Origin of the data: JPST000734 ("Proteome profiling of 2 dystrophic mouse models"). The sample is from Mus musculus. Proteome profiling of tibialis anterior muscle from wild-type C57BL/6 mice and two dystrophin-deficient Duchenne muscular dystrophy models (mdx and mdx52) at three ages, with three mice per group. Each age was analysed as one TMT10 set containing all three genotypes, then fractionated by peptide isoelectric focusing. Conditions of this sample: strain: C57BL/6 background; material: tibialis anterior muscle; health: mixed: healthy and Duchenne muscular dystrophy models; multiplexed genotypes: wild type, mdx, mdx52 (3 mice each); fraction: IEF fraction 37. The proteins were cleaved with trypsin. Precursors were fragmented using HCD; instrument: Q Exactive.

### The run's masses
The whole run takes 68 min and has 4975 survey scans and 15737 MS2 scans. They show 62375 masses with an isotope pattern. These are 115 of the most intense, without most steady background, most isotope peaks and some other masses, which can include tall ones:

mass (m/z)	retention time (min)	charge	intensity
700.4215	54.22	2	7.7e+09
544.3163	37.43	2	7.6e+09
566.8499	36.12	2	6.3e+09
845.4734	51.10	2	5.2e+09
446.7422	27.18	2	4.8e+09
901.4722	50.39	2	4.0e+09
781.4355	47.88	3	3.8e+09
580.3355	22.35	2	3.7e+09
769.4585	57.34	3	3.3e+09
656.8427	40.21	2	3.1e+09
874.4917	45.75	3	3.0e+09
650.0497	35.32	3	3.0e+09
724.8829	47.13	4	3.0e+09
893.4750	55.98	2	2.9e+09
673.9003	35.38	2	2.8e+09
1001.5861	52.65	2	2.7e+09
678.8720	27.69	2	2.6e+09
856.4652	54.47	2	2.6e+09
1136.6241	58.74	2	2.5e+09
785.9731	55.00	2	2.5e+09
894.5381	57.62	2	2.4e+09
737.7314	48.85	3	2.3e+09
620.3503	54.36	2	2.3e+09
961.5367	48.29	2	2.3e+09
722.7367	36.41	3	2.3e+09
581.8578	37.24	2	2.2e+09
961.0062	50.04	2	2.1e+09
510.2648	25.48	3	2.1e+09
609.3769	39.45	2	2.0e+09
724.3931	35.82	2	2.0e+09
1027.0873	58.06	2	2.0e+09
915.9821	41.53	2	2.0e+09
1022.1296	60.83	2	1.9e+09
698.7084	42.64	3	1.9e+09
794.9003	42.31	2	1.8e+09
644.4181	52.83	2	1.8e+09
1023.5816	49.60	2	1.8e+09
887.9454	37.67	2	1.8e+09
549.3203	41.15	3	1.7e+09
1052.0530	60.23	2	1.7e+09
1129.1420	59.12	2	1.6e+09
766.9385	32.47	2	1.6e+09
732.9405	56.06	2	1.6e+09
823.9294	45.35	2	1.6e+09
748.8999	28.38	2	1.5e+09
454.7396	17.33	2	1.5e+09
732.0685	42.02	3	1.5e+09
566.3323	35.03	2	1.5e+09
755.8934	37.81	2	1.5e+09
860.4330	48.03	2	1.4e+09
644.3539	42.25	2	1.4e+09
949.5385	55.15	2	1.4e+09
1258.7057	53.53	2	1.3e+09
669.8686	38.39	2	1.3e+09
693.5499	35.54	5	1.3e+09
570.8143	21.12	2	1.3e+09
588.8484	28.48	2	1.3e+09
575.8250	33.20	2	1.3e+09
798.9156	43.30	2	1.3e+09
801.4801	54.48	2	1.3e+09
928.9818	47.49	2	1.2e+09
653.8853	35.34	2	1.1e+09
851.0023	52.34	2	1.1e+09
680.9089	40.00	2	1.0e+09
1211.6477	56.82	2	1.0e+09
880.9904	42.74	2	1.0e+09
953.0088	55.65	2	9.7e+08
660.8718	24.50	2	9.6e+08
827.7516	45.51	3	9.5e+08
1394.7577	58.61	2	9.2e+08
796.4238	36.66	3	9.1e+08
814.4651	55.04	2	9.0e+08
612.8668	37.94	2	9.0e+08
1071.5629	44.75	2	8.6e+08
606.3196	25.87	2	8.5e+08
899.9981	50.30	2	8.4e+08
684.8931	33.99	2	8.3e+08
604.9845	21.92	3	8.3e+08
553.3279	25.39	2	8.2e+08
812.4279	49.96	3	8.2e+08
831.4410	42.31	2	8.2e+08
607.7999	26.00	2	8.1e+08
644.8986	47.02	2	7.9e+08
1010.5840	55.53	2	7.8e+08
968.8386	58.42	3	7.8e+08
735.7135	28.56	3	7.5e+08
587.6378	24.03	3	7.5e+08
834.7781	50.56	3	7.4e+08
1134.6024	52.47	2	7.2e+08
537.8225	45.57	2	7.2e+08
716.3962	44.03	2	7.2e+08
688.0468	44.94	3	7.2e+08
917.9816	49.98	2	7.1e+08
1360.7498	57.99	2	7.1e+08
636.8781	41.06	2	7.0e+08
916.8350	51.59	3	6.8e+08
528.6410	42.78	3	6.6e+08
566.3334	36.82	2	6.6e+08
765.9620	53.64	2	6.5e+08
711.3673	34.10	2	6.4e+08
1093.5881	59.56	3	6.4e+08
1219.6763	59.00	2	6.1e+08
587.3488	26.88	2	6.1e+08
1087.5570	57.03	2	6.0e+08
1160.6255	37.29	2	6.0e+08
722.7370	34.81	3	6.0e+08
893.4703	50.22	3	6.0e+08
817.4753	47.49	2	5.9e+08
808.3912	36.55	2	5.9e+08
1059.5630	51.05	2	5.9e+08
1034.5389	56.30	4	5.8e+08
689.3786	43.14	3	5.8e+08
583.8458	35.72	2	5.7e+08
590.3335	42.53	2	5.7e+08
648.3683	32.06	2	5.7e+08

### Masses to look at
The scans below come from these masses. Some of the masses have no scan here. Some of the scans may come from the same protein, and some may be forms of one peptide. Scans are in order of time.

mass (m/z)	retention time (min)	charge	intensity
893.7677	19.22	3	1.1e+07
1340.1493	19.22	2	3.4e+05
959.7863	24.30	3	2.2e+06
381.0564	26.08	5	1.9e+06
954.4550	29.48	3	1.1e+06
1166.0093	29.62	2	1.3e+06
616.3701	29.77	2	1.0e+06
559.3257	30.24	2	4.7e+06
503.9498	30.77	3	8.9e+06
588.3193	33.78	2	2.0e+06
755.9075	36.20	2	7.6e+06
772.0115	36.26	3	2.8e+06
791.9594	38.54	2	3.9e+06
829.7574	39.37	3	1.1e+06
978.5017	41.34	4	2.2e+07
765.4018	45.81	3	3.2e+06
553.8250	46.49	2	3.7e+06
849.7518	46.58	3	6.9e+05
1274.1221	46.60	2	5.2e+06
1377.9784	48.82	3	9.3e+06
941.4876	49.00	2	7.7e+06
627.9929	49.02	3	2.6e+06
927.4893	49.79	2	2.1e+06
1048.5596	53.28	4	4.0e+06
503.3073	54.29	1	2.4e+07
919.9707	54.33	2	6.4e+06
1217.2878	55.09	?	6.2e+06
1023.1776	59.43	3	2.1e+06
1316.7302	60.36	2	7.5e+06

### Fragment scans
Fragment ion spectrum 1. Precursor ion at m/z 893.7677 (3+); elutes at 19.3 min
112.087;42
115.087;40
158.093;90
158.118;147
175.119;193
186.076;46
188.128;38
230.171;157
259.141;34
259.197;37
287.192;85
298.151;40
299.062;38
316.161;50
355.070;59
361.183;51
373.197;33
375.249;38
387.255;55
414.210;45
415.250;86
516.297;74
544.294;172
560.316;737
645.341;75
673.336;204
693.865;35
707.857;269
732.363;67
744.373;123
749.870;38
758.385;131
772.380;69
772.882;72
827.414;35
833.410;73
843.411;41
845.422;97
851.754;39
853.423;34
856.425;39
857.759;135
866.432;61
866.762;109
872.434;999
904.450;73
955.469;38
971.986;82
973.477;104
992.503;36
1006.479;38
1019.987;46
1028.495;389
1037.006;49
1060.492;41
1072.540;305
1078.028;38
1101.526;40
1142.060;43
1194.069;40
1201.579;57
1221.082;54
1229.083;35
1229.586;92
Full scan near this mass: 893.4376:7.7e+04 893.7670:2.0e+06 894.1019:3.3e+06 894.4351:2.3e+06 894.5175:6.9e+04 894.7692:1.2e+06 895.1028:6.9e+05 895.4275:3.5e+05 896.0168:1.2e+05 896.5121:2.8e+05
Best hit: (+229.16)-GQEEATQTTM(+15.99)REPAATGDVQGTR
Confidence in the match: confident, 99%
From: Xin actin-binding repeat-containing protein 1 (Xirp1, O70373)
Annotation: 112.087 is imm R-NH3 | 158.093 is y1-NH3 | 175.119 is y1 | 230.171 is tag ion | 259.141 is y2-NH3 | 259.197 is a1 | 287.192 is b1 | 316.161 is y3-NH3 | 387.255 is a2 | 415.250 is b2 | 516.297 is a3 | 544.294 is b3 | 560.316 is y5 | 645.341 is a4 | 673.336 is b4 | 732.363 is y7 | 744.373 is b5 | 827.414 is b6-H2O | 833.410 is y8 | 845.422 is b6 | 872.434 is prec-CH4SO^3+ | 904.450 is y9 | 955.469 is b7-H2O | 973.477 is b7 | 1060.492 is b18^2+ | 1072.540 is y11 | 1201.579 is y12

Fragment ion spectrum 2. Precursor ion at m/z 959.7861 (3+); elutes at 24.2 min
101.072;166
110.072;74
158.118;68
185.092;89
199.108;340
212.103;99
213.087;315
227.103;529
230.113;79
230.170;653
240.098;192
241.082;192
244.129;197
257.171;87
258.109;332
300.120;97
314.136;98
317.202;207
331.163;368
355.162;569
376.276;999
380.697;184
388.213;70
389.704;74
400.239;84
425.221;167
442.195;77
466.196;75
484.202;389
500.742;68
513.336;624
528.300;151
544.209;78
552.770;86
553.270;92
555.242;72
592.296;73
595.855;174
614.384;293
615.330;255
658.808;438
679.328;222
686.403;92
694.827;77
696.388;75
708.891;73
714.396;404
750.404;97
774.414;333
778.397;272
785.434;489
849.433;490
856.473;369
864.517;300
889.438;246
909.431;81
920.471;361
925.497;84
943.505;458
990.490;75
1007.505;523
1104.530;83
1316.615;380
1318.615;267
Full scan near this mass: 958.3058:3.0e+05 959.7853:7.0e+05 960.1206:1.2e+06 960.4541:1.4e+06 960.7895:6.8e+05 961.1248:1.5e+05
Best hit: (+229.16)-SM(+15.99)QSVAASPEQEAPDSQDC(+57.02)THK(+229.16)
Confidence in the match: confident, 99%
From: Golgin subfamily A member 4 (Golga4, Q91VW5)
Annotation: 101.072 is imm Q | 110.072 is imm H | 212.103 is internal-AAS-H2O | 230.113 is internal-AAS | 230.170 is tag ion | 257.171 is y2^2+ | 300.120 is internal-PDS | 314.136 is internal-SPE | 317.202 is b1 | 355.162 is internal-PEQ | 376.276 is y1 | 400.239 is b2-CH4SO | 442.195 is internal-SPEQ | 484.202 is internal-PEQE | 500.742 is y6-NH3^2+ | 513.336 is y2 | 528.300 is b3-CH4SO | 552.770 is y7^2+ | 553.270 is y7^2+ iso1 | 555.242 is internal-PEQEA | 592.296 is b3 | 614.384 is y3 | 615.330 is b4-CH4SO | 658.808 is y9^2+ | 679.328 is b4 | 714.396 is b5-CH4SO | 750.404 is a5 | 774.414 is y4 | 778.397 is b5 | 785.434 is b6-CH4SO | 849.433 is b6 | 856.473 is b7-CH4SO | 889.438 is y5 | 920.471 is b7 | 943.505 is b8-CH4SO | 1007.505 is b8 | 1104.530 is y7 | 1316.615 is y9

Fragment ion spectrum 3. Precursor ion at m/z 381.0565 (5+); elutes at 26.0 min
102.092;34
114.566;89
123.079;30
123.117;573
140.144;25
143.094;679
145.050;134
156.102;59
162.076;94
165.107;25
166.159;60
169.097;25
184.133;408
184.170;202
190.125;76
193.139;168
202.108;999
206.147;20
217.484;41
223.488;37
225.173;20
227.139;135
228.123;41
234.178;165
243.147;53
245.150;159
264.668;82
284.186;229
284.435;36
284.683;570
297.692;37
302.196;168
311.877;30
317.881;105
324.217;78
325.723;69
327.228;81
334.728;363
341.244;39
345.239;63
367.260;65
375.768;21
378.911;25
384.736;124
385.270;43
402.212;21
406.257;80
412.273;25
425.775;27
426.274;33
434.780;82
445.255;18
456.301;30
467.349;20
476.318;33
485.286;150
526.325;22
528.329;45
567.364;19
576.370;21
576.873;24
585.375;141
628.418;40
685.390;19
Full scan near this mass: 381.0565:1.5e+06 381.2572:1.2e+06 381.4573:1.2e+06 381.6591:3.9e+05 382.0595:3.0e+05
Best hit: no peptide assigned

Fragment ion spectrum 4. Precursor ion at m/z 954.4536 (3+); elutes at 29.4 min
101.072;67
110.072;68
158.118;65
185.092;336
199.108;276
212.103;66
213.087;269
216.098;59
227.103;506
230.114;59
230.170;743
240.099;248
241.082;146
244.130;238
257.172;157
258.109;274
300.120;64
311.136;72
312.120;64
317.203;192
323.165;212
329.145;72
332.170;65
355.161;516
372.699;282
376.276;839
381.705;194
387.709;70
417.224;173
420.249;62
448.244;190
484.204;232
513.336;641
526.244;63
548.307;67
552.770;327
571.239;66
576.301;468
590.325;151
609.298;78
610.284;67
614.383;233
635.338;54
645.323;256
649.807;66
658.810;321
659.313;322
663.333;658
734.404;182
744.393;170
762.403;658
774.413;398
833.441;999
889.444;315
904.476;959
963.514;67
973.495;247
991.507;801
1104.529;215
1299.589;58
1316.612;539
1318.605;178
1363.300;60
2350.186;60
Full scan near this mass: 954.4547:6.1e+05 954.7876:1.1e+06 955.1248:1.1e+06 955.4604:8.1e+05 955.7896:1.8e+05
Compared with scan 2, the neutral mass is about 16.00 Da lighter. Recurring here: that scan's y2^2+, y3, y4, y5, y7, y7^2+, y9 and y9^2+. Moved by the same mass: that scan's b3 to 576.301, b4 to 663.333, b5 to 762.403, b6 to 833.441, b7 to 904.476.
Best hit: (+229.16)-SMQSVAASPEQEAPDSQDC(+57.02)THK(+229.16)
Confidence in the match: confident, 99%
From: Golgin subfamily A member 4 (Golga4, Q91VW5)
Annotation: 101.072 is imm Q | 110.072 is imm H | 185.092 is internal-SP | 199.108 is internal-PE-CO | 212.103 is internal-AAS-H2O | 213.087 is internal-PD | 216.098 is internal-QS | 227.103 is internal-PE | 230.114 is internal-AAS | 230.170 is tag ion | 240.099 is internal-EQ-H2O | 257.172 is y2^2+ | 258.109 is internal-EQ | 300.120 is internal-PDS | 311.136 is internal-QEA-H2O | 317.203 is b1 | 329.145 is internal-QEA | 355.161 is internal-PEQ | 376.276 is y1 | 387.709 is y4^2+ | 420.249 is a2 | 448.244 is b2 | 484.204 is internal-PEQE | 513.336 is y2 | 548.307 is a3 | 552.770 is y7^2+ | 576.301 is b3 | 610.284 is y8^2+ | 614.383 is y3 | 635.338 is a4 | 645.323 is b4-H2O | 649.807 is y9-H2O^2+ | 658.810 is y9^2+ | 659.313 is y9^2+ iso1 | 663.333 is b4 | 734.404 is a5 | 744.393 is b5-H2O | 762.403 is b5 | 774.413 is y4 | 833.441 is b6 | 889.444 is y5 | 904.476 is b7 | 963.514 is a8 | 973.495 is b8-H2O | 991.507 is b8 | 1104.529 is y7 | 1299.589 is y9-NH3 | 1316.612 is y9

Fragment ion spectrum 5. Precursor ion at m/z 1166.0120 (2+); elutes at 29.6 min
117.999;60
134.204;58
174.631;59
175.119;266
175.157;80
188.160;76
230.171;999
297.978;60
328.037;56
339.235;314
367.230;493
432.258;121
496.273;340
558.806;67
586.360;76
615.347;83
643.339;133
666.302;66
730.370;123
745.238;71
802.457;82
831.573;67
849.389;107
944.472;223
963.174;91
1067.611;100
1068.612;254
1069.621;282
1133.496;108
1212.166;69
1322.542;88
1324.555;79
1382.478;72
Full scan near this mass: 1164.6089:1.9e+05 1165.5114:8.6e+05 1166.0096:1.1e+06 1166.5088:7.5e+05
Best hit: (+229.16)-HEFSVDM(+15.99)TC(+57.02)EGC(+57.02)AEAVSR with an M+1 precursor
Confidence in the match: fairly confident, 90%
From: Copper transport protein ATOX1 (Atox1, O08997)
Annotation: 175.119 is y1 | 230.171 is tag ion | 339.235 is a1 | 367.230 is b1 | 432.258 is y4 | 496.273 is b2 | 615.347 is a3 | 643.339 is b3 | 730.370 is b4 | 849.389 is y8 | 944.472 is b6 | 1322.542 is y12-CH4SO

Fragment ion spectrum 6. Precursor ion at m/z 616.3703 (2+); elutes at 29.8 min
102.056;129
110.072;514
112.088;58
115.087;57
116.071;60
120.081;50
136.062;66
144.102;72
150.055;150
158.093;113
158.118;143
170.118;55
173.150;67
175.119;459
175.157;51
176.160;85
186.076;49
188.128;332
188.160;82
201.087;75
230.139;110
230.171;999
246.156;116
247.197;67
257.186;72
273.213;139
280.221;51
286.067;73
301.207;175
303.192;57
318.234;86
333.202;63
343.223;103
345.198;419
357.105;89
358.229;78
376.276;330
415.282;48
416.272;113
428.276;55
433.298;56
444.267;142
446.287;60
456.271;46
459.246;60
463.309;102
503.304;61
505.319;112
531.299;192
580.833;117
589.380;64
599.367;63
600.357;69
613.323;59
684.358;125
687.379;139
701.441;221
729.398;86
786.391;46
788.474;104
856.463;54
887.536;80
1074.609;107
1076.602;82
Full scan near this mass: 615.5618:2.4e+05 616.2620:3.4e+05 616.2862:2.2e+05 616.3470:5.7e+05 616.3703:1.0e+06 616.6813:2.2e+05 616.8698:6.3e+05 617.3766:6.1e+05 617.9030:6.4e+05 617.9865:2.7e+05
Best hit: (+229.16)-DVSPVEK(+229.16)
Confidence in the match: fairly confident, 95%
From: Structural maintenance of chromosomes flexible hinge domain-containing protein 1 (Smchd1, Q6P5D8)
Annotation: 102.056 is imm E | 230.171 is tag ion | 345.198 is b1 | 376.276 is y1 | 416.272 is a2 | 444.267 is b2 | 503.304 is a3 | 505.319 is y2 | 531.299 is b3 | 701.441 is y4 | 788.474 is y5 | 856.463 is b6 | 887.536 is y6

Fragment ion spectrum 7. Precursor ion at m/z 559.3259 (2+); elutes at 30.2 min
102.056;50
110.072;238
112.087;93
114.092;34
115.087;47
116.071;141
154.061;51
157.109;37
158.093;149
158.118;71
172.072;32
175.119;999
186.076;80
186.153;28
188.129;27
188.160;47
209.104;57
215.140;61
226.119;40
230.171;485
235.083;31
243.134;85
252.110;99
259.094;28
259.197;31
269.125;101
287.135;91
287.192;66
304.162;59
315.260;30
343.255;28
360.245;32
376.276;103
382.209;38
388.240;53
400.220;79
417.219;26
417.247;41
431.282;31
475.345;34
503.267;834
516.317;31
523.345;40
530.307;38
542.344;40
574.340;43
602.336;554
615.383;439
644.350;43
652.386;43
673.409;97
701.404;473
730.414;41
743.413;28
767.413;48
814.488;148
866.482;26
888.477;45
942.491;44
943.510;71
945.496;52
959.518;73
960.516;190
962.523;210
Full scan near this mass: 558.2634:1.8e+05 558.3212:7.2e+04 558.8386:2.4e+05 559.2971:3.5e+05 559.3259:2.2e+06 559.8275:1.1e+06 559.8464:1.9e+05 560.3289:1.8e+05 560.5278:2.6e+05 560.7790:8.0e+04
Best hit: (+229.16)-GTDVVLER
Confidence in the match: confident, 99%
From: Intracellular hyaluronan-binding protein 4 (Habp4, Q9JKS5)
Annotation: 102.056 is imm E | 112.087 is imm R-NH3 | 157.109 is y1-H2O | 158.093 is y1-NH3 | 175.119 is y1 | 215.140 is internal-LE-CO | 230.171 is tag ion | 243.134 is internal-LE | 259.197 is a1 | 287.135 is y2-NH3 | 287.192 is b1 | 304.162 is y2 | 360.245 is a2 | 388.240 is b2 | 400.220 is y3-NH3 | 417.247 is y3 | 503.267 is b3 | 516.317 is y4 | 574.340 is a4 | 602.336 is b4 | 615.383 is y5 | 673.409 is a5 | 701.404 is b5 | 730.414 is y6 | 814.488 is b6

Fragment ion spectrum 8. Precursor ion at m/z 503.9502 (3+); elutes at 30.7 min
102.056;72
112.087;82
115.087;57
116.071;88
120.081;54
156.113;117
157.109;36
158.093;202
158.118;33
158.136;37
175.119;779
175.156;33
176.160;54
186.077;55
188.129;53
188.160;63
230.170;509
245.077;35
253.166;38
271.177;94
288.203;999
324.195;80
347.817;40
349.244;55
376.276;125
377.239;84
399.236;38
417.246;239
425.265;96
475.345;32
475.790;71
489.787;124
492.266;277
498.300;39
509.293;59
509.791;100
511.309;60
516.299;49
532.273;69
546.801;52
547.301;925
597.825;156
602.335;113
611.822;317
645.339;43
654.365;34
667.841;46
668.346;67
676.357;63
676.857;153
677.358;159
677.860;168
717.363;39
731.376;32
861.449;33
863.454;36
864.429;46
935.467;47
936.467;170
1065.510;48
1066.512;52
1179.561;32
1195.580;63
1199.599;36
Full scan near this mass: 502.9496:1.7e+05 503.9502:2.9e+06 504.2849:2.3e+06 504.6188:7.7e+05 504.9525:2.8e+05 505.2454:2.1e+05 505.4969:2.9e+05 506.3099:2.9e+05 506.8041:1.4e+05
Best hit: (+229.16)-FDK(+229.16)EDEIR
Confidence in the match: confident, 99%
From: Stalled ribosome sensor GCN1 (Gcn1, E9PVA8)
Annotation: 102.056 is imm E | 112.087 is imm R-NH3 | 120.081 is imm F | 157.109 is y1-H2O | 158.093 is y1-NH3 | 175.119 is y1 | 230.170 is tag ion | 245.077 is internal-ED | 271.177 is y2-NH3 | 288.203 is y2 | 349.244 is a1 | 377.239 is b1 | 399.236 is y3-H2O | 417.246 is y3 | 425.265 is b3^2+ | 489.787 is b4^2+ | 492.266 is b2 | 509.791 is y6^2+ | 532.273 is y4 | 547.301 is b5^2+ | 602.335 is internal-DK(+229.16)E | 611.822 is b6^2+ | 717.363 is internal-DK(+229.16)ED | 731.376 is internal-K(+229.16)EDE

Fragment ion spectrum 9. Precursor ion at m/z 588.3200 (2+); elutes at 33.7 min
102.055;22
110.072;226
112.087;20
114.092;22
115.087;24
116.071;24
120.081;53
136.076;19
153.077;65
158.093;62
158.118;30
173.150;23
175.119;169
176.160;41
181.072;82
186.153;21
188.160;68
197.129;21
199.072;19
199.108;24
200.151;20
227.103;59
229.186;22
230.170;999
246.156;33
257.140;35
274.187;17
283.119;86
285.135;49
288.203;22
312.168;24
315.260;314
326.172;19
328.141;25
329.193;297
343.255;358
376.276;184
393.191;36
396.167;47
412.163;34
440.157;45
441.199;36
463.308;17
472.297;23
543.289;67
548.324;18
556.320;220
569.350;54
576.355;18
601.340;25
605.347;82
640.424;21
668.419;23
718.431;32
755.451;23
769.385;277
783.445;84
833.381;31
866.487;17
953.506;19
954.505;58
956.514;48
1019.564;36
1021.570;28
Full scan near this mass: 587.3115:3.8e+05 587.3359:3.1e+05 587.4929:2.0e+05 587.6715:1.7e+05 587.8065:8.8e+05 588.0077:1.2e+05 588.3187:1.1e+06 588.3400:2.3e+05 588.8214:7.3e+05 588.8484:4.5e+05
Best hit: (+229.16)-IPEVDM(+15.99)AR
Confidence in the match: confident, 99%
From: Prosaposin (Psap, Q61207)
Annotation: 102.055 is imm E | 112.087 is imm R-NH3 | 158.093 is y1-NH3 | 175.119 is y1 | 230.170 is tag ion | 246.156 is y2 | 315.260 is a1 | 326.172 is internal-PEV | 329.193 is y3-CH4SO | 343.255 is b1 | 393.191 is y3 | 441.199 is internal-PEVD | 543.289 is y5-CH4SO | 556.320 is prec-CH4SO^2+ | 569.350 is b3 | 640.424 is a4 | 668.419 is b4 | 755.451 is a5 | 769.385 is y7-CH4SO | 783.445 is b5 | 833.381 is y7 | 866.487 is b6-CH4SO

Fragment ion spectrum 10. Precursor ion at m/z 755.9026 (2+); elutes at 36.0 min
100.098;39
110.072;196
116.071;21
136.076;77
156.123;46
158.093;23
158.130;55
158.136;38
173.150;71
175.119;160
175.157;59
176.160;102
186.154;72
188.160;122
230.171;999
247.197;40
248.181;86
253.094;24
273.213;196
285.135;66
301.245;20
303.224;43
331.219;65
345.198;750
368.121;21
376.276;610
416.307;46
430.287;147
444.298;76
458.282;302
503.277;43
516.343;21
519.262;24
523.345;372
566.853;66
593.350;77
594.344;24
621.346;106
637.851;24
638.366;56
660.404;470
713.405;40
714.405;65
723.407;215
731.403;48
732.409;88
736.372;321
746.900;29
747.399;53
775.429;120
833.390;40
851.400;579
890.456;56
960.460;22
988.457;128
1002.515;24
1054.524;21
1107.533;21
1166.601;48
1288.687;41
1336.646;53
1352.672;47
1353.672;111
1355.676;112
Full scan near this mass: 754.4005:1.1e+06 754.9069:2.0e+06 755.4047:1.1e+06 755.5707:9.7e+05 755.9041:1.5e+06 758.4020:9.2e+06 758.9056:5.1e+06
Best hit: (+229.16)-DLYDDHFK(+229.16)
Confidence in the match: confident, 99%
From: E3 ubiquitin-protein ligase HECTD1 (Hectd1, Q69ZR2)
Annotation: 110.072 is imm H | 136.076 is imm Y | 230.171 is tag ion | 253.094 is internal-DH | 285.135 is internal-HF | 345.198 is b1 | 368.121 is internal-DDH | 376.276 is y1 | 430.287 is a2 | 458.282 is b2 | 523.345 is y2 | 593.350 is a3 | 621.346 is b3 | 660.404 is y3 | 736.372 is b4 | 746.900 is prec-H2O^2+ | 747.399 is prec-H2O^2+ iso1 | 775.429 is y4 | 833.390 is b5-H2O | 851.400 is b5 | 890.456 is y5 | 960.460 is a6 | 988.457 is b6 | 1166.601 is y7

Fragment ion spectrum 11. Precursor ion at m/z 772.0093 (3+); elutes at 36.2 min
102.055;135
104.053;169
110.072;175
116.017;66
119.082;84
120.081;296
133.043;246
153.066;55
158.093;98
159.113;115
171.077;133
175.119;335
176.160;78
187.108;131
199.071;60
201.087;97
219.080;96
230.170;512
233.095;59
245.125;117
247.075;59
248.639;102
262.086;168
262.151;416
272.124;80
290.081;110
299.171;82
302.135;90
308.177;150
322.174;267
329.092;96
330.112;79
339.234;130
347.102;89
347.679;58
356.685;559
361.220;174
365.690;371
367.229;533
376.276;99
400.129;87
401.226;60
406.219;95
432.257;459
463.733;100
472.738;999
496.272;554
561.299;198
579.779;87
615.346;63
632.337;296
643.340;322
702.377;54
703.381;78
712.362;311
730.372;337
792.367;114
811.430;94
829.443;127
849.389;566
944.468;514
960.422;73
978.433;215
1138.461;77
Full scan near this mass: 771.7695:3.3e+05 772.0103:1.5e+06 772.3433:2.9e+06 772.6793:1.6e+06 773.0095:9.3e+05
Best hit: (+229.16)-HEFSVDMTC(+57.02)EGC(+57.02)AEAVSR
Confidence in the match: confident, 99%
From: Copper transport protein ATOX1 (Atox1, O08997)
Annotation: 102.055 is imm E | 104.053 is imm M | 110.072 is imm H | 120.081 is imm F | 133.043 is imm C(cam) | 158.093 is y1-NH3 | 159.113 is internal-SV-CO | 175.119 is y1 | 187.108 is internal-SV | 201.087 is internal-AE | 219.080 is internal-DM-CO | 230.170 is tag ion | 233.095 is internal-MT | 245.125 is y2-NH3 | 247.075 is internal-DM | 248.639 is b2^2+ | 262.086 is internal-TC(+57.02) | 262.151 is y2 | 272.124 is internal-AEA | 290.081 is internal-C(+57.02)E | 302.135 is internal-SVD | 322.174 is b3^2+ | 329.092 is internal-C(+57.02)EG-H2O | 339.234 is a1 | 347.102 is internal-C(+57.02)EG | 356.685 is b4-H2O^2+ | 361.220 is y3 | 365.690 is b4^2+ | 367.229 is b1 | 406.219 is b5-H2O^2+ | 432.257 is y4 | 463.733 is b6-H2O^2+ | 472.738 is b6^2+ | 496.272 is b2 | 561.299 is y5 | 579.779 is b8-H2O^2+ | 615.346 is a3 | 632.337 is y6 | 643.340 is b3 | 702.377 is a4 | 712.362 is b4-H2O | 730.372 is b4 | 792.367 is y7 | 811.430 is b5-H2O | 829.443 is b5 | 849.389 is y8 | 944.468 is b6 | 960.422 is y9-H2O | 978.433 is y9 | 1138.461 is y10

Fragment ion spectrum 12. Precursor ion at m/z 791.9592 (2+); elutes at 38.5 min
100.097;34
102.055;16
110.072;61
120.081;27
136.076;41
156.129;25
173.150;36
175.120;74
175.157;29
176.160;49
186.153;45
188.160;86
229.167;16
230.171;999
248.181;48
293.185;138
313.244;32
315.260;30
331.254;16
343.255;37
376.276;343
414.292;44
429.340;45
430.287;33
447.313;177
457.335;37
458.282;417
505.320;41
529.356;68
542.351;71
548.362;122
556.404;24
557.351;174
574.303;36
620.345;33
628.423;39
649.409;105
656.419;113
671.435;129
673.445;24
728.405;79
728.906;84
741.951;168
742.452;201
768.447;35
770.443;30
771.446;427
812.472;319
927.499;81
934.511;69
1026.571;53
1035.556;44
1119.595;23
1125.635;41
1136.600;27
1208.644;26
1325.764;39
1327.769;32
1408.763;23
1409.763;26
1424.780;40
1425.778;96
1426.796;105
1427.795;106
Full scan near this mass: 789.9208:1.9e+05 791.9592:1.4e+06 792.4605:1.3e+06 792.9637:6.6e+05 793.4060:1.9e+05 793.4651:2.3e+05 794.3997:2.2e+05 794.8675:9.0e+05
Best hit: (+229.16)-K(+100.02)VVDYTTAK(+229.16)
Confidence in the match: fairly confident, 90%
From: small monomeric GTPase (Rab1a, Q3UB66)
Annotation: 136.076 is imm Y | 230.171 is tag ion | 376.276 is y1 | 430.287 is a1 | 447.313 is y2 | 458.282 is b1 | 529.356 is a2 | 548.362 is y3 | 557.351 is b2 | 628.423 is a3 | 649.409 is y4 | 656.419 is b3 | 771.446 is b4 | 812.472 is y5 | 927.499 is y6 | 934.511 is b5 | 1026.571 is y7 | 1035.556 is b6 | 1125.635 is y8 | 1136.600 is b7

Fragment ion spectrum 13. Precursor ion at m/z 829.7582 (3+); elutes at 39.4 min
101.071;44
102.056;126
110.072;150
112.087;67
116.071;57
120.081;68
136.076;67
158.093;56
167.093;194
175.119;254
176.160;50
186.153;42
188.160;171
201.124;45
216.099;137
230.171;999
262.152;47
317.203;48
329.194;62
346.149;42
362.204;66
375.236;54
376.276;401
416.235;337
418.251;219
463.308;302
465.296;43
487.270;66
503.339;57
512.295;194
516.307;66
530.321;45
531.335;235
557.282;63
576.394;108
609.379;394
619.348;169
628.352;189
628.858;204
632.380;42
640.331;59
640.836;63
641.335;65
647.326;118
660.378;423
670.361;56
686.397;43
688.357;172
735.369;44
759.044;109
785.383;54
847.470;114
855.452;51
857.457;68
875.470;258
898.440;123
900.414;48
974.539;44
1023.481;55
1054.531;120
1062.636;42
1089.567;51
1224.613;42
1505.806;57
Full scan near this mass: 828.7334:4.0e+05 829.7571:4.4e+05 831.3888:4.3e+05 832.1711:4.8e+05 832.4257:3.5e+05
Best hit: (+229.16)-STLESQVDGSSLGVQEEHLSR
Confidence in the match: confident, 99%
From: Centrosome-associated protein 350 (Cep350, E9Q309)
Annotation: 101.071 is imm Q | 102.056 is imm E | 110.072 is imm H | 112.087 is imm R-NH3 | 158.093 is y1-NH3 | 175.119 is y1 | 230.171 is tag ion | 262.152 is y2 | 317.203 is b1 | 375.236 is y3 | 418.251 is b2 | 503.339 is a3 | 512.295 is y4 | 531.335 is b3 | 632.380 is a4 | 641.335 is y5 | 660.378 is b4 | 847.470 is a6 | 857.457 is b6-H2O | 875.470 is b6 | 898.440 is y7 | 974.539 is b7 | 1054.531 is y9 | 1089.567 is b8

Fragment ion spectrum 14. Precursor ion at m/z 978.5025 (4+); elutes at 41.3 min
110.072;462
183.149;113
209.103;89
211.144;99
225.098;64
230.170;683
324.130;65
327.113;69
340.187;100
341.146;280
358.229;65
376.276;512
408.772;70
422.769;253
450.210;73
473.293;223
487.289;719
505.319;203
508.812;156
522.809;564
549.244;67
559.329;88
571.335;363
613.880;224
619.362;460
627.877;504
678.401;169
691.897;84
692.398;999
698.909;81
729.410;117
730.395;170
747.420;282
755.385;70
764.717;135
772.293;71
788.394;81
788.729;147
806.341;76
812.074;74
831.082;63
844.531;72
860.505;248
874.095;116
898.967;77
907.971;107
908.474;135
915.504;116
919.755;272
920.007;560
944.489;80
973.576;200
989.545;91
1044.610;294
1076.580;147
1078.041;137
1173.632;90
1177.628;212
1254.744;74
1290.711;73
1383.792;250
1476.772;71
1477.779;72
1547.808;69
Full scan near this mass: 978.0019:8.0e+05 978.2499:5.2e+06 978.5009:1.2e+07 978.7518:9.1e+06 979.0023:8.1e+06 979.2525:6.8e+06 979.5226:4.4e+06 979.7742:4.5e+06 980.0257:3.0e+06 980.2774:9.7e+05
Best hit: (+229.16)-QK(+229.16)EEAPLEPSC(+57.02)SPGADHAAGEITSEIQNEK(+229.16) with an M+1 precursor
Confidence in the match: confident, 99%
From: CapZ-interacting protein (Rcsd1, Q3UZA1)
Annotation: 110.072 is imm H | 183.149 is internal-PL-CO | 209.103 is internal-HA | 211.144 is internal-PL | 230.170 is tag ion | 324.130 is internal-ADH | 340.187 is internal-PLE | 341.146 is internal-PGAD | 358.229 is b1 | 376.276 is y1 | 422.769 is b3^2+ | 487.289 is b4^2+ | 505.319 is y2 | 522.809 is b5^2+ | 549.244 is internal-PGADHA | 571.335 is b6^2+ | 619.362 is y3 | 627.877 is b7^2+ | 692.398 is b8^2+ | 729.410 is y4-H2O | 730.395 is y4-NH3 | 747.420 is y4 | 764.717 is b17^3+ | 788.394 is b18^3+ | 788.729 is b18^3+ iso1 | 812.074 is b19^3+ | 831.082 is b20^3+ | 844.531 is b3 | 860.505 is y5 | 874.095 is b21^3+ | 898.967 is b12-H2O^2+ | 907.971 is b12^2+ | 908.474 is b12^2+ iso1 | 973.576 is b4 | 989.545 is y6 | 1044.610 is b5 | 1076.580 is y7 | 1078.041 is b16^2+ | 1177.628 is y8 | 1254.744 is b7 | 1290.711 is y9 | 1383.792 is b8 | 1476.772 is y11 | 1477.779 is y11 iso1 | 1547.808 is y12

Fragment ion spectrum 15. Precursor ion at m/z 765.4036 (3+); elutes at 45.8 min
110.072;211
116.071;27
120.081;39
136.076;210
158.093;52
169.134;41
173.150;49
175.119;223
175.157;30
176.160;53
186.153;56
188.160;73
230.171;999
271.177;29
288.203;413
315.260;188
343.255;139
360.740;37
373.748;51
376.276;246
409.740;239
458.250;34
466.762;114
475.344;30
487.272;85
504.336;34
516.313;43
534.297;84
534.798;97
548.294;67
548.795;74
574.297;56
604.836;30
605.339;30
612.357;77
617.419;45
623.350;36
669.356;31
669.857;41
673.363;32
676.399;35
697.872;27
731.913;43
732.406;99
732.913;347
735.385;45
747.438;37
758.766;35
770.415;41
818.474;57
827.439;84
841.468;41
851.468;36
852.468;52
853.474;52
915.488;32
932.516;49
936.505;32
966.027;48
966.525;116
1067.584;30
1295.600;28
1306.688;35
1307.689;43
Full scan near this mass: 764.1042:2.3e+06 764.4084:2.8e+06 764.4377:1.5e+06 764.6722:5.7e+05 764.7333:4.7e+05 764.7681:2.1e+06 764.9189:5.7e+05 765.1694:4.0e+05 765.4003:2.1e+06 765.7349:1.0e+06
Best hit: (+229.16)-EGALFAFEMLC(+57.02)TM(+15.99)LGK(+229.16) with an M+2 precursor
Confidence in the match: tentative, 40%
From: Stalled ribosome sensor GCN1 (Gcn1, E9PVA8), if the peptide is right
Annotation: 120.081 is imm F | 230.171 is tag ion | 376.276 is y1 | 487.272 is b3 | 534.297 is y7^2+ | 534.798 is y7^2+ iso1 | 676.399 is y4-NH3 | 747.438 is b5 | 818.474 is b6 | 936.505 is y6-H2O | 1067.584 is y7

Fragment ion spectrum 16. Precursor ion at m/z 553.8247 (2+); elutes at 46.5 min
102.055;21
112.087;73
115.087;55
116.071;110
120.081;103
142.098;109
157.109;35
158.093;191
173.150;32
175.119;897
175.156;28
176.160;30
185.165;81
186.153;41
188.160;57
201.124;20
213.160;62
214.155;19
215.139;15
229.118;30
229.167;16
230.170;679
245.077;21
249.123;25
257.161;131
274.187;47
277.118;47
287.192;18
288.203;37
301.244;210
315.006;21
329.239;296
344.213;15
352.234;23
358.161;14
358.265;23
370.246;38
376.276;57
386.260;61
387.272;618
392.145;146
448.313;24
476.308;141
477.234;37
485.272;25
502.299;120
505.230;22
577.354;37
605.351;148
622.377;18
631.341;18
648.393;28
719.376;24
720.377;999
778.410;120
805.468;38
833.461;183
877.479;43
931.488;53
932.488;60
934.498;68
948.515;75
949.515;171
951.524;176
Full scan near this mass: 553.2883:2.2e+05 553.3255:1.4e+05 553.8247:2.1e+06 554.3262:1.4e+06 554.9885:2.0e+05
Best hit: (+229.16)-VFEDIVR
Confidence in the match: confident, 99%
From: Inositol polyphosphate 5-phosphatase OCRL (Ocrl, Q6NVF0)
Annotation: 102.055 is imm E | 112.087 is imm R-NH3 | 120.081 is imm F | 157.109 is y1-H2O | 158.093 is y1-NH3 | 175.119 is y1 | 185.165 is internal-IV-CO | 201.124 is internal-DI-CO | 213.160 is internal-IV | 229.118 is internal-DI | 230.170 is tag ion | 245.077 is internal-ED | 249.123 is internal-FE-CO | 257.161 is y2-NH3 | 274.187 is y2 | 277.118 is internal-FE | 301.244 is a1 | 329.239 is b1 | 358.161 is internal-EDI | 370.246 is y3-NH3 | 387.272 is y3 | 392.145 is internal-FED | 448.313 is a2 | 476.308 is b2 | 485.272 is y4-NH3 | 502.299 is y4 | 505.230 is internal-FEDI | 577.354 is a3 | 605.351 is b3 | 631.341 is y5 | 720.377 is b4 | 778.410 is y6 | 805.468 is a5 | 833.461 is b5

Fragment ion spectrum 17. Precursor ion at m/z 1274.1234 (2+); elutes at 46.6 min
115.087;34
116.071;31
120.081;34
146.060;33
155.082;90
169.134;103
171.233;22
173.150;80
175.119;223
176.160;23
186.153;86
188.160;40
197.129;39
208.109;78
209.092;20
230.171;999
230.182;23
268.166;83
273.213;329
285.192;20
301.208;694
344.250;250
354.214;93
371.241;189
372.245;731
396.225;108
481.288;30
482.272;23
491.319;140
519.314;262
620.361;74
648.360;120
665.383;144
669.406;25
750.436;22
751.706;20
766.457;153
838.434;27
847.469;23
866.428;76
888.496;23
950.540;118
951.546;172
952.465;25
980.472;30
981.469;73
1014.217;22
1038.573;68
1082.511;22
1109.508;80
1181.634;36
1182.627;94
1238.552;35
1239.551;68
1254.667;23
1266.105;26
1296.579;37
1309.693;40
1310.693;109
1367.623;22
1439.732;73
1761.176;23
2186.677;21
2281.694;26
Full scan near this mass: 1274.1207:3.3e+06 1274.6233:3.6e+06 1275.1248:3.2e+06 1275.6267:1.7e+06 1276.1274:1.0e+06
Best hit: (+229.16)-AAFEW(+31.99)NEEGAGSSPSPGLQPVR
Confidence in the match: fairly confident, 90%
From: Pigment epithelium-derived factor (Serpinf1, P97298)
Annotation: 120.081 is imm F | 155.082 is internal-PG | 169.134 is internal-PV-CO | 175.119 is y1 | 197.129 is internal-PV | 230.171 is tag ion | 268.166 is internal-PGL | 273.213 is a1 | 301.208 is b1 | 344.250 is a2 | 354.214 is y3-NH3 | 371.241 is y3 | 372.245 is b2 | 396.225 is internal-PGLQ | 481.288 is y4-H2O | 482.272 is y4-NH3 | 491.319 is a3 | 519.314 is b3 | 620.361 is a4 | 648.360 is b4 | 669.406 is y6 | 766.457 is y7 | 838.434 is a5 | 866.428 is b5 | 950.540 is y9 | 980.472 is b6 | 1109.508 is b7 | 1181.634 is y12 | 1238.552 is b8 | 1309.693 is y14

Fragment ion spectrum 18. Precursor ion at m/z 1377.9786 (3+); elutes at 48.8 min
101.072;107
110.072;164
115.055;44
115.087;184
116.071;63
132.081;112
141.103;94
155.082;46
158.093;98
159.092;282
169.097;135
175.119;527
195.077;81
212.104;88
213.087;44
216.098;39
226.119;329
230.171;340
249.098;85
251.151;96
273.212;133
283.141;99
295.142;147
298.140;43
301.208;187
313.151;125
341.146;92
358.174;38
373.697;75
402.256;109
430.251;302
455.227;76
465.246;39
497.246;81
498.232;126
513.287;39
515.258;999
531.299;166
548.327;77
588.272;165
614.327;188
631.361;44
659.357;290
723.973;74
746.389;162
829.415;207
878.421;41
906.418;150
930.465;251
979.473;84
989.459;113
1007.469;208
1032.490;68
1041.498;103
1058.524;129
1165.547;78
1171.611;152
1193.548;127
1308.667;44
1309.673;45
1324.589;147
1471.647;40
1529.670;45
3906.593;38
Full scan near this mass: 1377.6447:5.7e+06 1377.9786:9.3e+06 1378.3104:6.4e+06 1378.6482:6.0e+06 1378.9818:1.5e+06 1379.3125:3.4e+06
Best hit: (+229.16)-AETQSC(+57.02)TWMFGPQSLNPAEGSGEQHLQTSQVPAGDR with an M+1 precursor
Confidence in the match: fairly confident, 95%
From: Xin actin-binding repeat-containing protein 1 (Xirp1, O70373)
Annotation: 101.072 is imm Q | 110.072 is imm H | 141.103 is internal-PA-CO | 155.082 is internal-GP | 158.093 is y1-NH3 | 159.092 is imm W | 169.097 is internal-PA | 175.119 is y1 | 212.104 is internal-NP | 216.098 is internal-QS | 226.119 is internal-PQ | 230.171 is tag ion | 251.151 is internal-HL | 273.212 is a1 | 283.141 is internal-GPQ | 295.142 is internal-PQS-H2O | 298.140 is internal-PAE | 301.208 is b1 | 313.151 is internal-PQS | 341.146 is internal-PAGD | 402.256 is a2 | 430.251 is b2 | 497.246 is y5-H2O | 498.232 is y5-NH3 | 513.287 is b3-H2O | 515.258 is y5 | 531.299 is b3 | 614.327 is y6 | 631.361 is a4 | 659.357 is b4 | 746.389 is b5 | 829.415 is y8 | 878.421 is a6 | 906.418 is b6 | 930.465 is y9 | 979.473 is a7 | 989.459 is b7-H2O | 1007.469 is b7 | 1032.490 is y20^2+ | 1041.498 is y10-NH3 | 1058.524 is y10 | 1165.547 is a8 | 1171.611 is y11 | 1193.548 is b8 | 1308.667 is y12 | 1309.673 is y12 iso1 | 1324.589 is b9 | 1471.647 is b10

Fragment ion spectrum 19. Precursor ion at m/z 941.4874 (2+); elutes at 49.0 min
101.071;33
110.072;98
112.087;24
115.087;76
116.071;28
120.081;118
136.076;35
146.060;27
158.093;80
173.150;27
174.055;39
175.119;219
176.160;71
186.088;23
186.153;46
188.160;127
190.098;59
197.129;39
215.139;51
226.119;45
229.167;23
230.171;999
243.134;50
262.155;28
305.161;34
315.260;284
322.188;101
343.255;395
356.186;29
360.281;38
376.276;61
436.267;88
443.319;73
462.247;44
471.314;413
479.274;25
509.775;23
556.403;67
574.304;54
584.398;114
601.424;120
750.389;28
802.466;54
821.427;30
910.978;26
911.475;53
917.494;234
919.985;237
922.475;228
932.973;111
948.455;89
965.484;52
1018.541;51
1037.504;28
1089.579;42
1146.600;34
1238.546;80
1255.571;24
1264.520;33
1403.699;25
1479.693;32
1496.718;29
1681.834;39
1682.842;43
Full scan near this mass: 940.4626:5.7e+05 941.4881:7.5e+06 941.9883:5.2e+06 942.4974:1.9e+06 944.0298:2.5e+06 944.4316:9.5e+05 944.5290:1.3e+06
Best hit: (+229.16)-LQIW(+31.99)DTAGEERFR
Confidence in the match: fairly confident, 90%
From: small monomeric GTPase (Rab1a, Q3UB66)
Annotation: 101.071 is imm Q | 112.087 is imm R-NH3 | 120.081 is imm F | 158.093 is y1-NH3 | 175.119 is y1 | 230.171 is tag ion | 305.161 is y2-NH3 | 315.260 is a1 | 322.188 is y2 | 343.255 is b1 | 443.319 is a2 | 471.314 is b2 | 556.403 is a3 | 584.398 is b3 | 802.466 is b4 | 917.494 is b5 | 932.973 is prec-NH3^2+ | 948.455 is y8-NH3 | 965.484 is y8 | 1018.541 is b6 | 1089.579 is b7 | 1146.600 is b8

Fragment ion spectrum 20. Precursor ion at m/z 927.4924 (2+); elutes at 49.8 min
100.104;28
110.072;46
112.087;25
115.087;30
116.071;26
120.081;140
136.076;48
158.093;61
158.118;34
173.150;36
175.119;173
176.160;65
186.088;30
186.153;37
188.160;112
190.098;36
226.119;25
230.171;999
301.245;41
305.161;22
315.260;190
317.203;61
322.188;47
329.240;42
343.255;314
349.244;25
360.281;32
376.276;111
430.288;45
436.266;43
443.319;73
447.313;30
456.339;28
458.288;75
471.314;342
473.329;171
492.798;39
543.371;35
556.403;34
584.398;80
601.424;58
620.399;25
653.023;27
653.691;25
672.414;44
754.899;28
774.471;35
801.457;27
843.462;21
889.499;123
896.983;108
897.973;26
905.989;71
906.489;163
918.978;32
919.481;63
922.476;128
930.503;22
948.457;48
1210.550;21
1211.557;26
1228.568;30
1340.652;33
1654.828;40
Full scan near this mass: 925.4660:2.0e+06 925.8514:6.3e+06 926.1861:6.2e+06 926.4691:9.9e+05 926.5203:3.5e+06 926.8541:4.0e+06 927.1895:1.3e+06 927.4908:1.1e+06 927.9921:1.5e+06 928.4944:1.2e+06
Compared with scan 19, the neutral mass is about 27.99 Da lighter. The peaks in common include scan 19's b1, b2, b3, y1 and y2. Shifted by that mass: that scan's b4 to 774.471, b5 to 889.499.
Best hit: (+229.16)-LQIW(+3.99)DTAGEERFR
Confidence in the match: fairly confident, 90%
From: small monomeric GTPase (Rab1a, Q3UB66)
Annotation: 112.087 is imm R-NH3 | 120.081 is imm F | 158.093 is y1-NH3 | 175.119 is y1 | 230.171 is tag ion | 305.161 is y2-NH3 | 315.260 is a1 | 322.188 is y2 | 343.255 is b1 | 443.319 is a2 | 471.314 is b2 | 556.403 is a3 | 584.398 is b3 | 774.471 is b4 | 889.499 is b5 | 918.978 is prec-NH3^2+ | 919.481 is prec-NH3^2+ iso1 | 948.457 is y8-NH3

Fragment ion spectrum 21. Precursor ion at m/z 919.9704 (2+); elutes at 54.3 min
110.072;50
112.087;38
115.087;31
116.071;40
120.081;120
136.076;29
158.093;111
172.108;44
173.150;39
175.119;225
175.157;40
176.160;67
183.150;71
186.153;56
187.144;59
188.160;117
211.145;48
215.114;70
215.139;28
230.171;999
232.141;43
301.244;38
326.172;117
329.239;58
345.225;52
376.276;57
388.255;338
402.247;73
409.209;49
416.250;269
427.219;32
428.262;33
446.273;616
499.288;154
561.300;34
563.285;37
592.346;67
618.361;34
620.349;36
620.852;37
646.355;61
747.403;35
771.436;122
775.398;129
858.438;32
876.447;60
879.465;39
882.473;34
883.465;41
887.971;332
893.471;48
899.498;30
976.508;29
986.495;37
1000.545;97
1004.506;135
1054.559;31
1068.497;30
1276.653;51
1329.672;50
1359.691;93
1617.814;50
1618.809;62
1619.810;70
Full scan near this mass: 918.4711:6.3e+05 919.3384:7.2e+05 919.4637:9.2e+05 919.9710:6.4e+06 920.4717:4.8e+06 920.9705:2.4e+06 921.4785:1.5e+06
Best hit: (+229.16)-WM(+15.99)FETQPLDTLGR
Confidence in the match: confident, 99%
From: Xin actin-binding repeat-containing protein 1 (Xirp1, O70373)
Annotation: 112.087 is imm R-NH3 | 120.081 is imm F | 158.093 is y1-NH3 | 175.119 is y1 | 215.114 is y2-NH3 | 230.171 is tag ion | 232.141 is y2 | 326.172 is internal-PLD | 345.225 is y3 | 388.255 is a1 | 416.250 is b1 | 427.219 is internal-PLDT | 428.262 is y4-H2O | 446.273 is y4 | 499.288 is b2-CH4SO | 561.300 is y5 | 563.285 is b2 | 646.355 is b3-CH4SO | 771.436 is y7 | 775.398 is b4-CH4SO | 876.447 is b5-CH4SO | 882.473 is y8-NH3 | 887.971 is prec-CH4SO^2+ | 899.498 is y8 | 1000.545 is y9 | 1004.506 is b6-CH4SO | 1068.497 is b6 | 1276.653 is y11 | 1329.672 is b9-CH4SO | 1359.691 is y12-CH4SO

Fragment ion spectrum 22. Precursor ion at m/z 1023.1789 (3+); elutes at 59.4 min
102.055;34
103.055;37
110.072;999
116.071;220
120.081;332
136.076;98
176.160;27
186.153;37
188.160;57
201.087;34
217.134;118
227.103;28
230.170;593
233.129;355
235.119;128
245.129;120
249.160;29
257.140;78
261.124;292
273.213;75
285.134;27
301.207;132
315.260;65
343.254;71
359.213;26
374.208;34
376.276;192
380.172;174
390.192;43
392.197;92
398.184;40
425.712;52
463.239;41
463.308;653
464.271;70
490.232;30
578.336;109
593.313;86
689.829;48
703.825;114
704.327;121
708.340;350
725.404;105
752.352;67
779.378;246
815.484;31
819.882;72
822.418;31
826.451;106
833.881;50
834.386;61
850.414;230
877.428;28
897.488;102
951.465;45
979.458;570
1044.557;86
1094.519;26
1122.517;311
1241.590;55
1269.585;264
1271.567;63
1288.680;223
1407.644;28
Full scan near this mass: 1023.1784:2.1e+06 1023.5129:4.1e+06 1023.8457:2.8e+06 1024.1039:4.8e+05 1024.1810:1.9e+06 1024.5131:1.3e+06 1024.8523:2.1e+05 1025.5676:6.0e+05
Best hit: (+229.16)-AYEDAAEE(+14.02)FHPYIPFFATFDSK(+229.16)
Confidence in the match: fairly confident, 90%
From: Calsequestrin-1 (Casq1, O09165)
Annotation: 102.055 is imm E | 110.072 is imm H | 120.081 is imm F | 136.076 is imm Y | 201.087 is internal-AE | 217.134 is internal-PF-CO | 230.170 is tag ion | 233.129 is internal-PY-CO | 235.119 is internal-HP | 245.129 is internal-PF | 257.140 is internal-FH-CO | 261.124 is internal-PY | 273.213 is a1 | 285.134 is internal-FH | 301.207 is b1 | 374.208 is internal-PYI | 376.276 is y1 | 392.197 is internal-PFF | 398.184 is internal-HPY | 463.308 is y2 | 464.271 is b2 | 578.336 is y3 | 593.313 is b3 | 703.825 is b10^2+ | 704.327 is b10^2+ iso1 | 708.340 is b4 | 725.404 is y4 | 752.352 is b11^2+ | 779.378 is b5 | 822.418 is a6 | 826.451 is y5 | 833.881 is b12^2+ | 834.386 is b12^2+ iso1 | 850.414 is b6 | 897.488 is y6 | 951.465 is a7 | 979.458 is b7 | 1044.557 is y7 | 1094.519 is a8 | 1122.517 is b8 | 1241.590 is a9 | 1269.585 is b9 | 1288.680 is y9

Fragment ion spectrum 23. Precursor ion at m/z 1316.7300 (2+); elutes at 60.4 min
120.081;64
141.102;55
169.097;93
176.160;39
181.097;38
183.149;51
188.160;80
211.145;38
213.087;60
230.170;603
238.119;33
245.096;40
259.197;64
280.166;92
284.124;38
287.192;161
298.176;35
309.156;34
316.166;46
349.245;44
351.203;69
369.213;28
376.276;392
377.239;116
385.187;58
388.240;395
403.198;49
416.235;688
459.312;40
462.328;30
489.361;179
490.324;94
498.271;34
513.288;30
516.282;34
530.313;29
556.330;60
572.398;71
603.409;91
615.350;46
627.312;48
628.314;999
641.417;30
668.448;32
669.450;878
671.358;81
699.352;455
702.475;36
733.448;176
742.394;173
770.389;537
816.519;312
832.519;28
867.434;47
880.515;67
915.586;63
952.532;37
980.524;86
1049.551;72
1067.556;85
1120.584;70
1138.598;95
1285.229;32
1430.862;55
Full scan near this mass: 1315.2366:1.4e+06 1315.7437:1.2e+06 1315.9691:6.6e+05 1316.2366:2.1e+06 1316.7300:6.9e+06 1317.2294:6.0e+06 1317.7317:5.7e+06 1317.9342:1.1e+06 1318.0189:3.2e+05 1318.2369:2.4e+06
Best hit: (+229.16)-GEPDAAPLSAPAFSLVFPM(+15.99)LK(+229.16)
Confidence in the match: confident, 99%
From: Stalled ribosome sensor GCN1 (Gcn1, E9PVA8)
Annotation: 120.081 is imm F | 141.102 is internal-AP-CO | 169.097 is internal-AP | 183.149 is internal-PL-CO | 211.145 is internal-PL | 213.087 is internal-PD | 230.170 is tag ion | 245.096 is internal-PM(+15.99) | 259.197 is a1 | 280.166 is internal-PLS-H2O | 284.124 is internal-PDA | 287.192 is b1 | 298.176 is internal-PLS | 316.166 is internal-PAF | 369.213 is internal-APLS | 376.276 is y1 | 388.240 is a2 | 403.198 is internal-PAFS | 416.235 is b2 | 489.361 is y2 | 513.288 is b3 | 516.282 is internal-PAFSL | 572.398 is y3-CH4SO | 615.350 is internal-PAFSLV | 628.314 is b4 | 669.450 is y4-CH4SO | 671.358 is a5 | 699.352 is b5 | 733.448 is y4 | 742.394 is a6 | 770.389 is b6 | 816.519 is y5-CH4SO | 867.434 is b7 | 880.515 is y5 | 915.586 is y6-CH4SO | 952.532 is a8 | 980.524 is b8 | 1049.551 is b9-H2O | 1067.556 is b9 | 1120.584 is b10-H2O | 1138.598 is b10 | 1430.862 is y11-CH4SO

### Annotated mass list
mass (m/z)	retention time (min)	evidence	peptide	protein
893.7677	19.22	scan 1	(+229.16)-GQEEATQTTM(+15.99)REPAATGDVQGTR	Xirp1
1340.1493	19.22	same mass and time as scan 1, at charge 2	(+229.16)-GQEEATQTTM(+15.99)REPAATGDVQGTR	Xirp1
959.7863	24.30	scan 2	(+229.16)-SM(+15.99)QSVAASPEQEAPDSQDC(+57.02)THK(+229.16)	Golga4
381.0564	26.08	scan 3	not assigned	-
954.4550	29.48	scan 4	(+229.16)-SMQSVAASPEQEAPDSQDC(+57.02)THK(+229.16)	Golga4
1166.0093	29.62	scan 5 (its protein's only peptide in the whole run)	(+229.16)-HEFSVDM(+15.99)TC(+57.02)EGC(+57.02)AEAVSR with an M+1 precursor	Atox1 (rests on one peptide)
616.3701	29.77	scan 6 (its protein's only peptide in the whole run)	(+229.16)-DVSPVEK(+229.16)	Smchd1 (rests on one peptide)
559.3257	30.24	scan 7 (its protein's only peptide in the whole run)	(+229.16)-GTDVVLER	Habp4 (rests on one peptide)
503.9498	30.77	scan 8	(+229.16)-FDK(+229.16)EDEIR	Gcn1
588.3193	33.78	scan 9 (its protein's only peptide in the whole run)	(+229.16)-IPEVDM(+15.99)AR	Psap (rests on one peptide)
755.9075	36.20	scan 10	(+229.16)-DLYDDHFK(+229.16)	Hectd1
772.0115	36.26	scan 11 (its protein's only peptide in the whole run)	(+229.16)-HEFSVDMTC(+57.02)EGC(+57.02)AEAVSR	Atox1 (rests on one peptide)
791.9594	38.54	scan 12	(+229.16)-K(+100.02)VVDYTTAK(+229.16)	Rab1a
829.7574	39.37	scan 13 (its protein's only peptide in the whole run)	(+229.16)-STLESQVDGSSLGVQEEHLSR	Cep350 (rests on one peptide)
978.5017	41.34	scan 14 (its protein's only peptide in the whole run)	(+229.16)-QK(+229.16)EEAPLEPSC(+57.02)SPGADHAAGEITSEIQNEK(+229.16) with an M+1 precursor	Rcsd1 (rests on one peptide)
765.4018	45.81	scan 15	(+229.16)-EGALFAFEMLC(+57.02)TM(+15.99)LGK(+229.16) with an M+2 precursor (only a guess)	Gcn1, if the peptide is right
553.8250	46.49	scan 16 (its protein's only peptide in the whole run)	(+229.16)-VFEDIVR	Ocrl (rests on one peptide)
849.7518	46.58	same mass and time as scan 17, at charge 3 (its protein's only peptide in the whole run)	(+229.16)-AAFEW(+31.99)NEEGAGSSPSPGLQPVR	Serpinf1 (rests on one peptide)
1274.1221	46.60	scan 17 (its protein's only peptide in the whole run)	(+229.16)-AAFEW(+31.99)NEEGAGSSPSPGLQPVR	Serpinf1 (rests on one peptide)
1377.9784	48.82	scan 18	(+229.16)-AETQSC(+57.02)TWMFGPQSLNPAEGSGEQHLQTSQVPAGDR with an M+1 precursor	Xirp1
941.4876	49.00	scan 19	(+229.16)-LQIW(+31.99)DTAGEERFR	Rab1a
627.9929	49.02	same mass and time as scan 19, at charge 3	(+229.16)-LQIW(+31.99)DTAGEERFR	Rab1a
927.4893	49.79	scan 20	(+229.16)-LQIW(+3.99)DTAGEERFR	Rab1a
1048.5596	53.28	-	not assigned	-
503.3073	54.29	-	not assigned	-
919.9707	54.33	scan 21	(+229.16)-WM(+15.99)FETQPLDTLGR	Xirp1
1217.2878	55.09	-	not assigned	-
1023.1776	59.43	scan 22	(+229.16)-AYEDAAEE(+14.02)FHPYIPFFATFDSK(+229.16)	Casq1
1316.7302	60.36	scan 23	(+229.16)-GEPDAAPLSAPAFSLVFPM(+15.99)LK(+229.16)	Gcn1

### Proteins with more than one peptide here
- Scans 1, 18 and 21: 3 peptides of Xin actin-binding repeat-containing protein 1 (Xirp1, O70373). These scans cover residues 170-192, 518-530 and 625-660 of its 1129 residues.
- Scans 8 and 23: 2 peptides of Stalled ribosome sensor GCN1 (Gcn1, E9PVA8). These scans cover residues 966-986 and 1135-1142 of its 2671 residues. Scan 15 may belong here too.
- Scans 12, 19 and 20: 2 peptides of small monomeric GTPase (Rab1a, Q3UB66). These scans cover residues 62-74 and 132-140 of its 205 residues.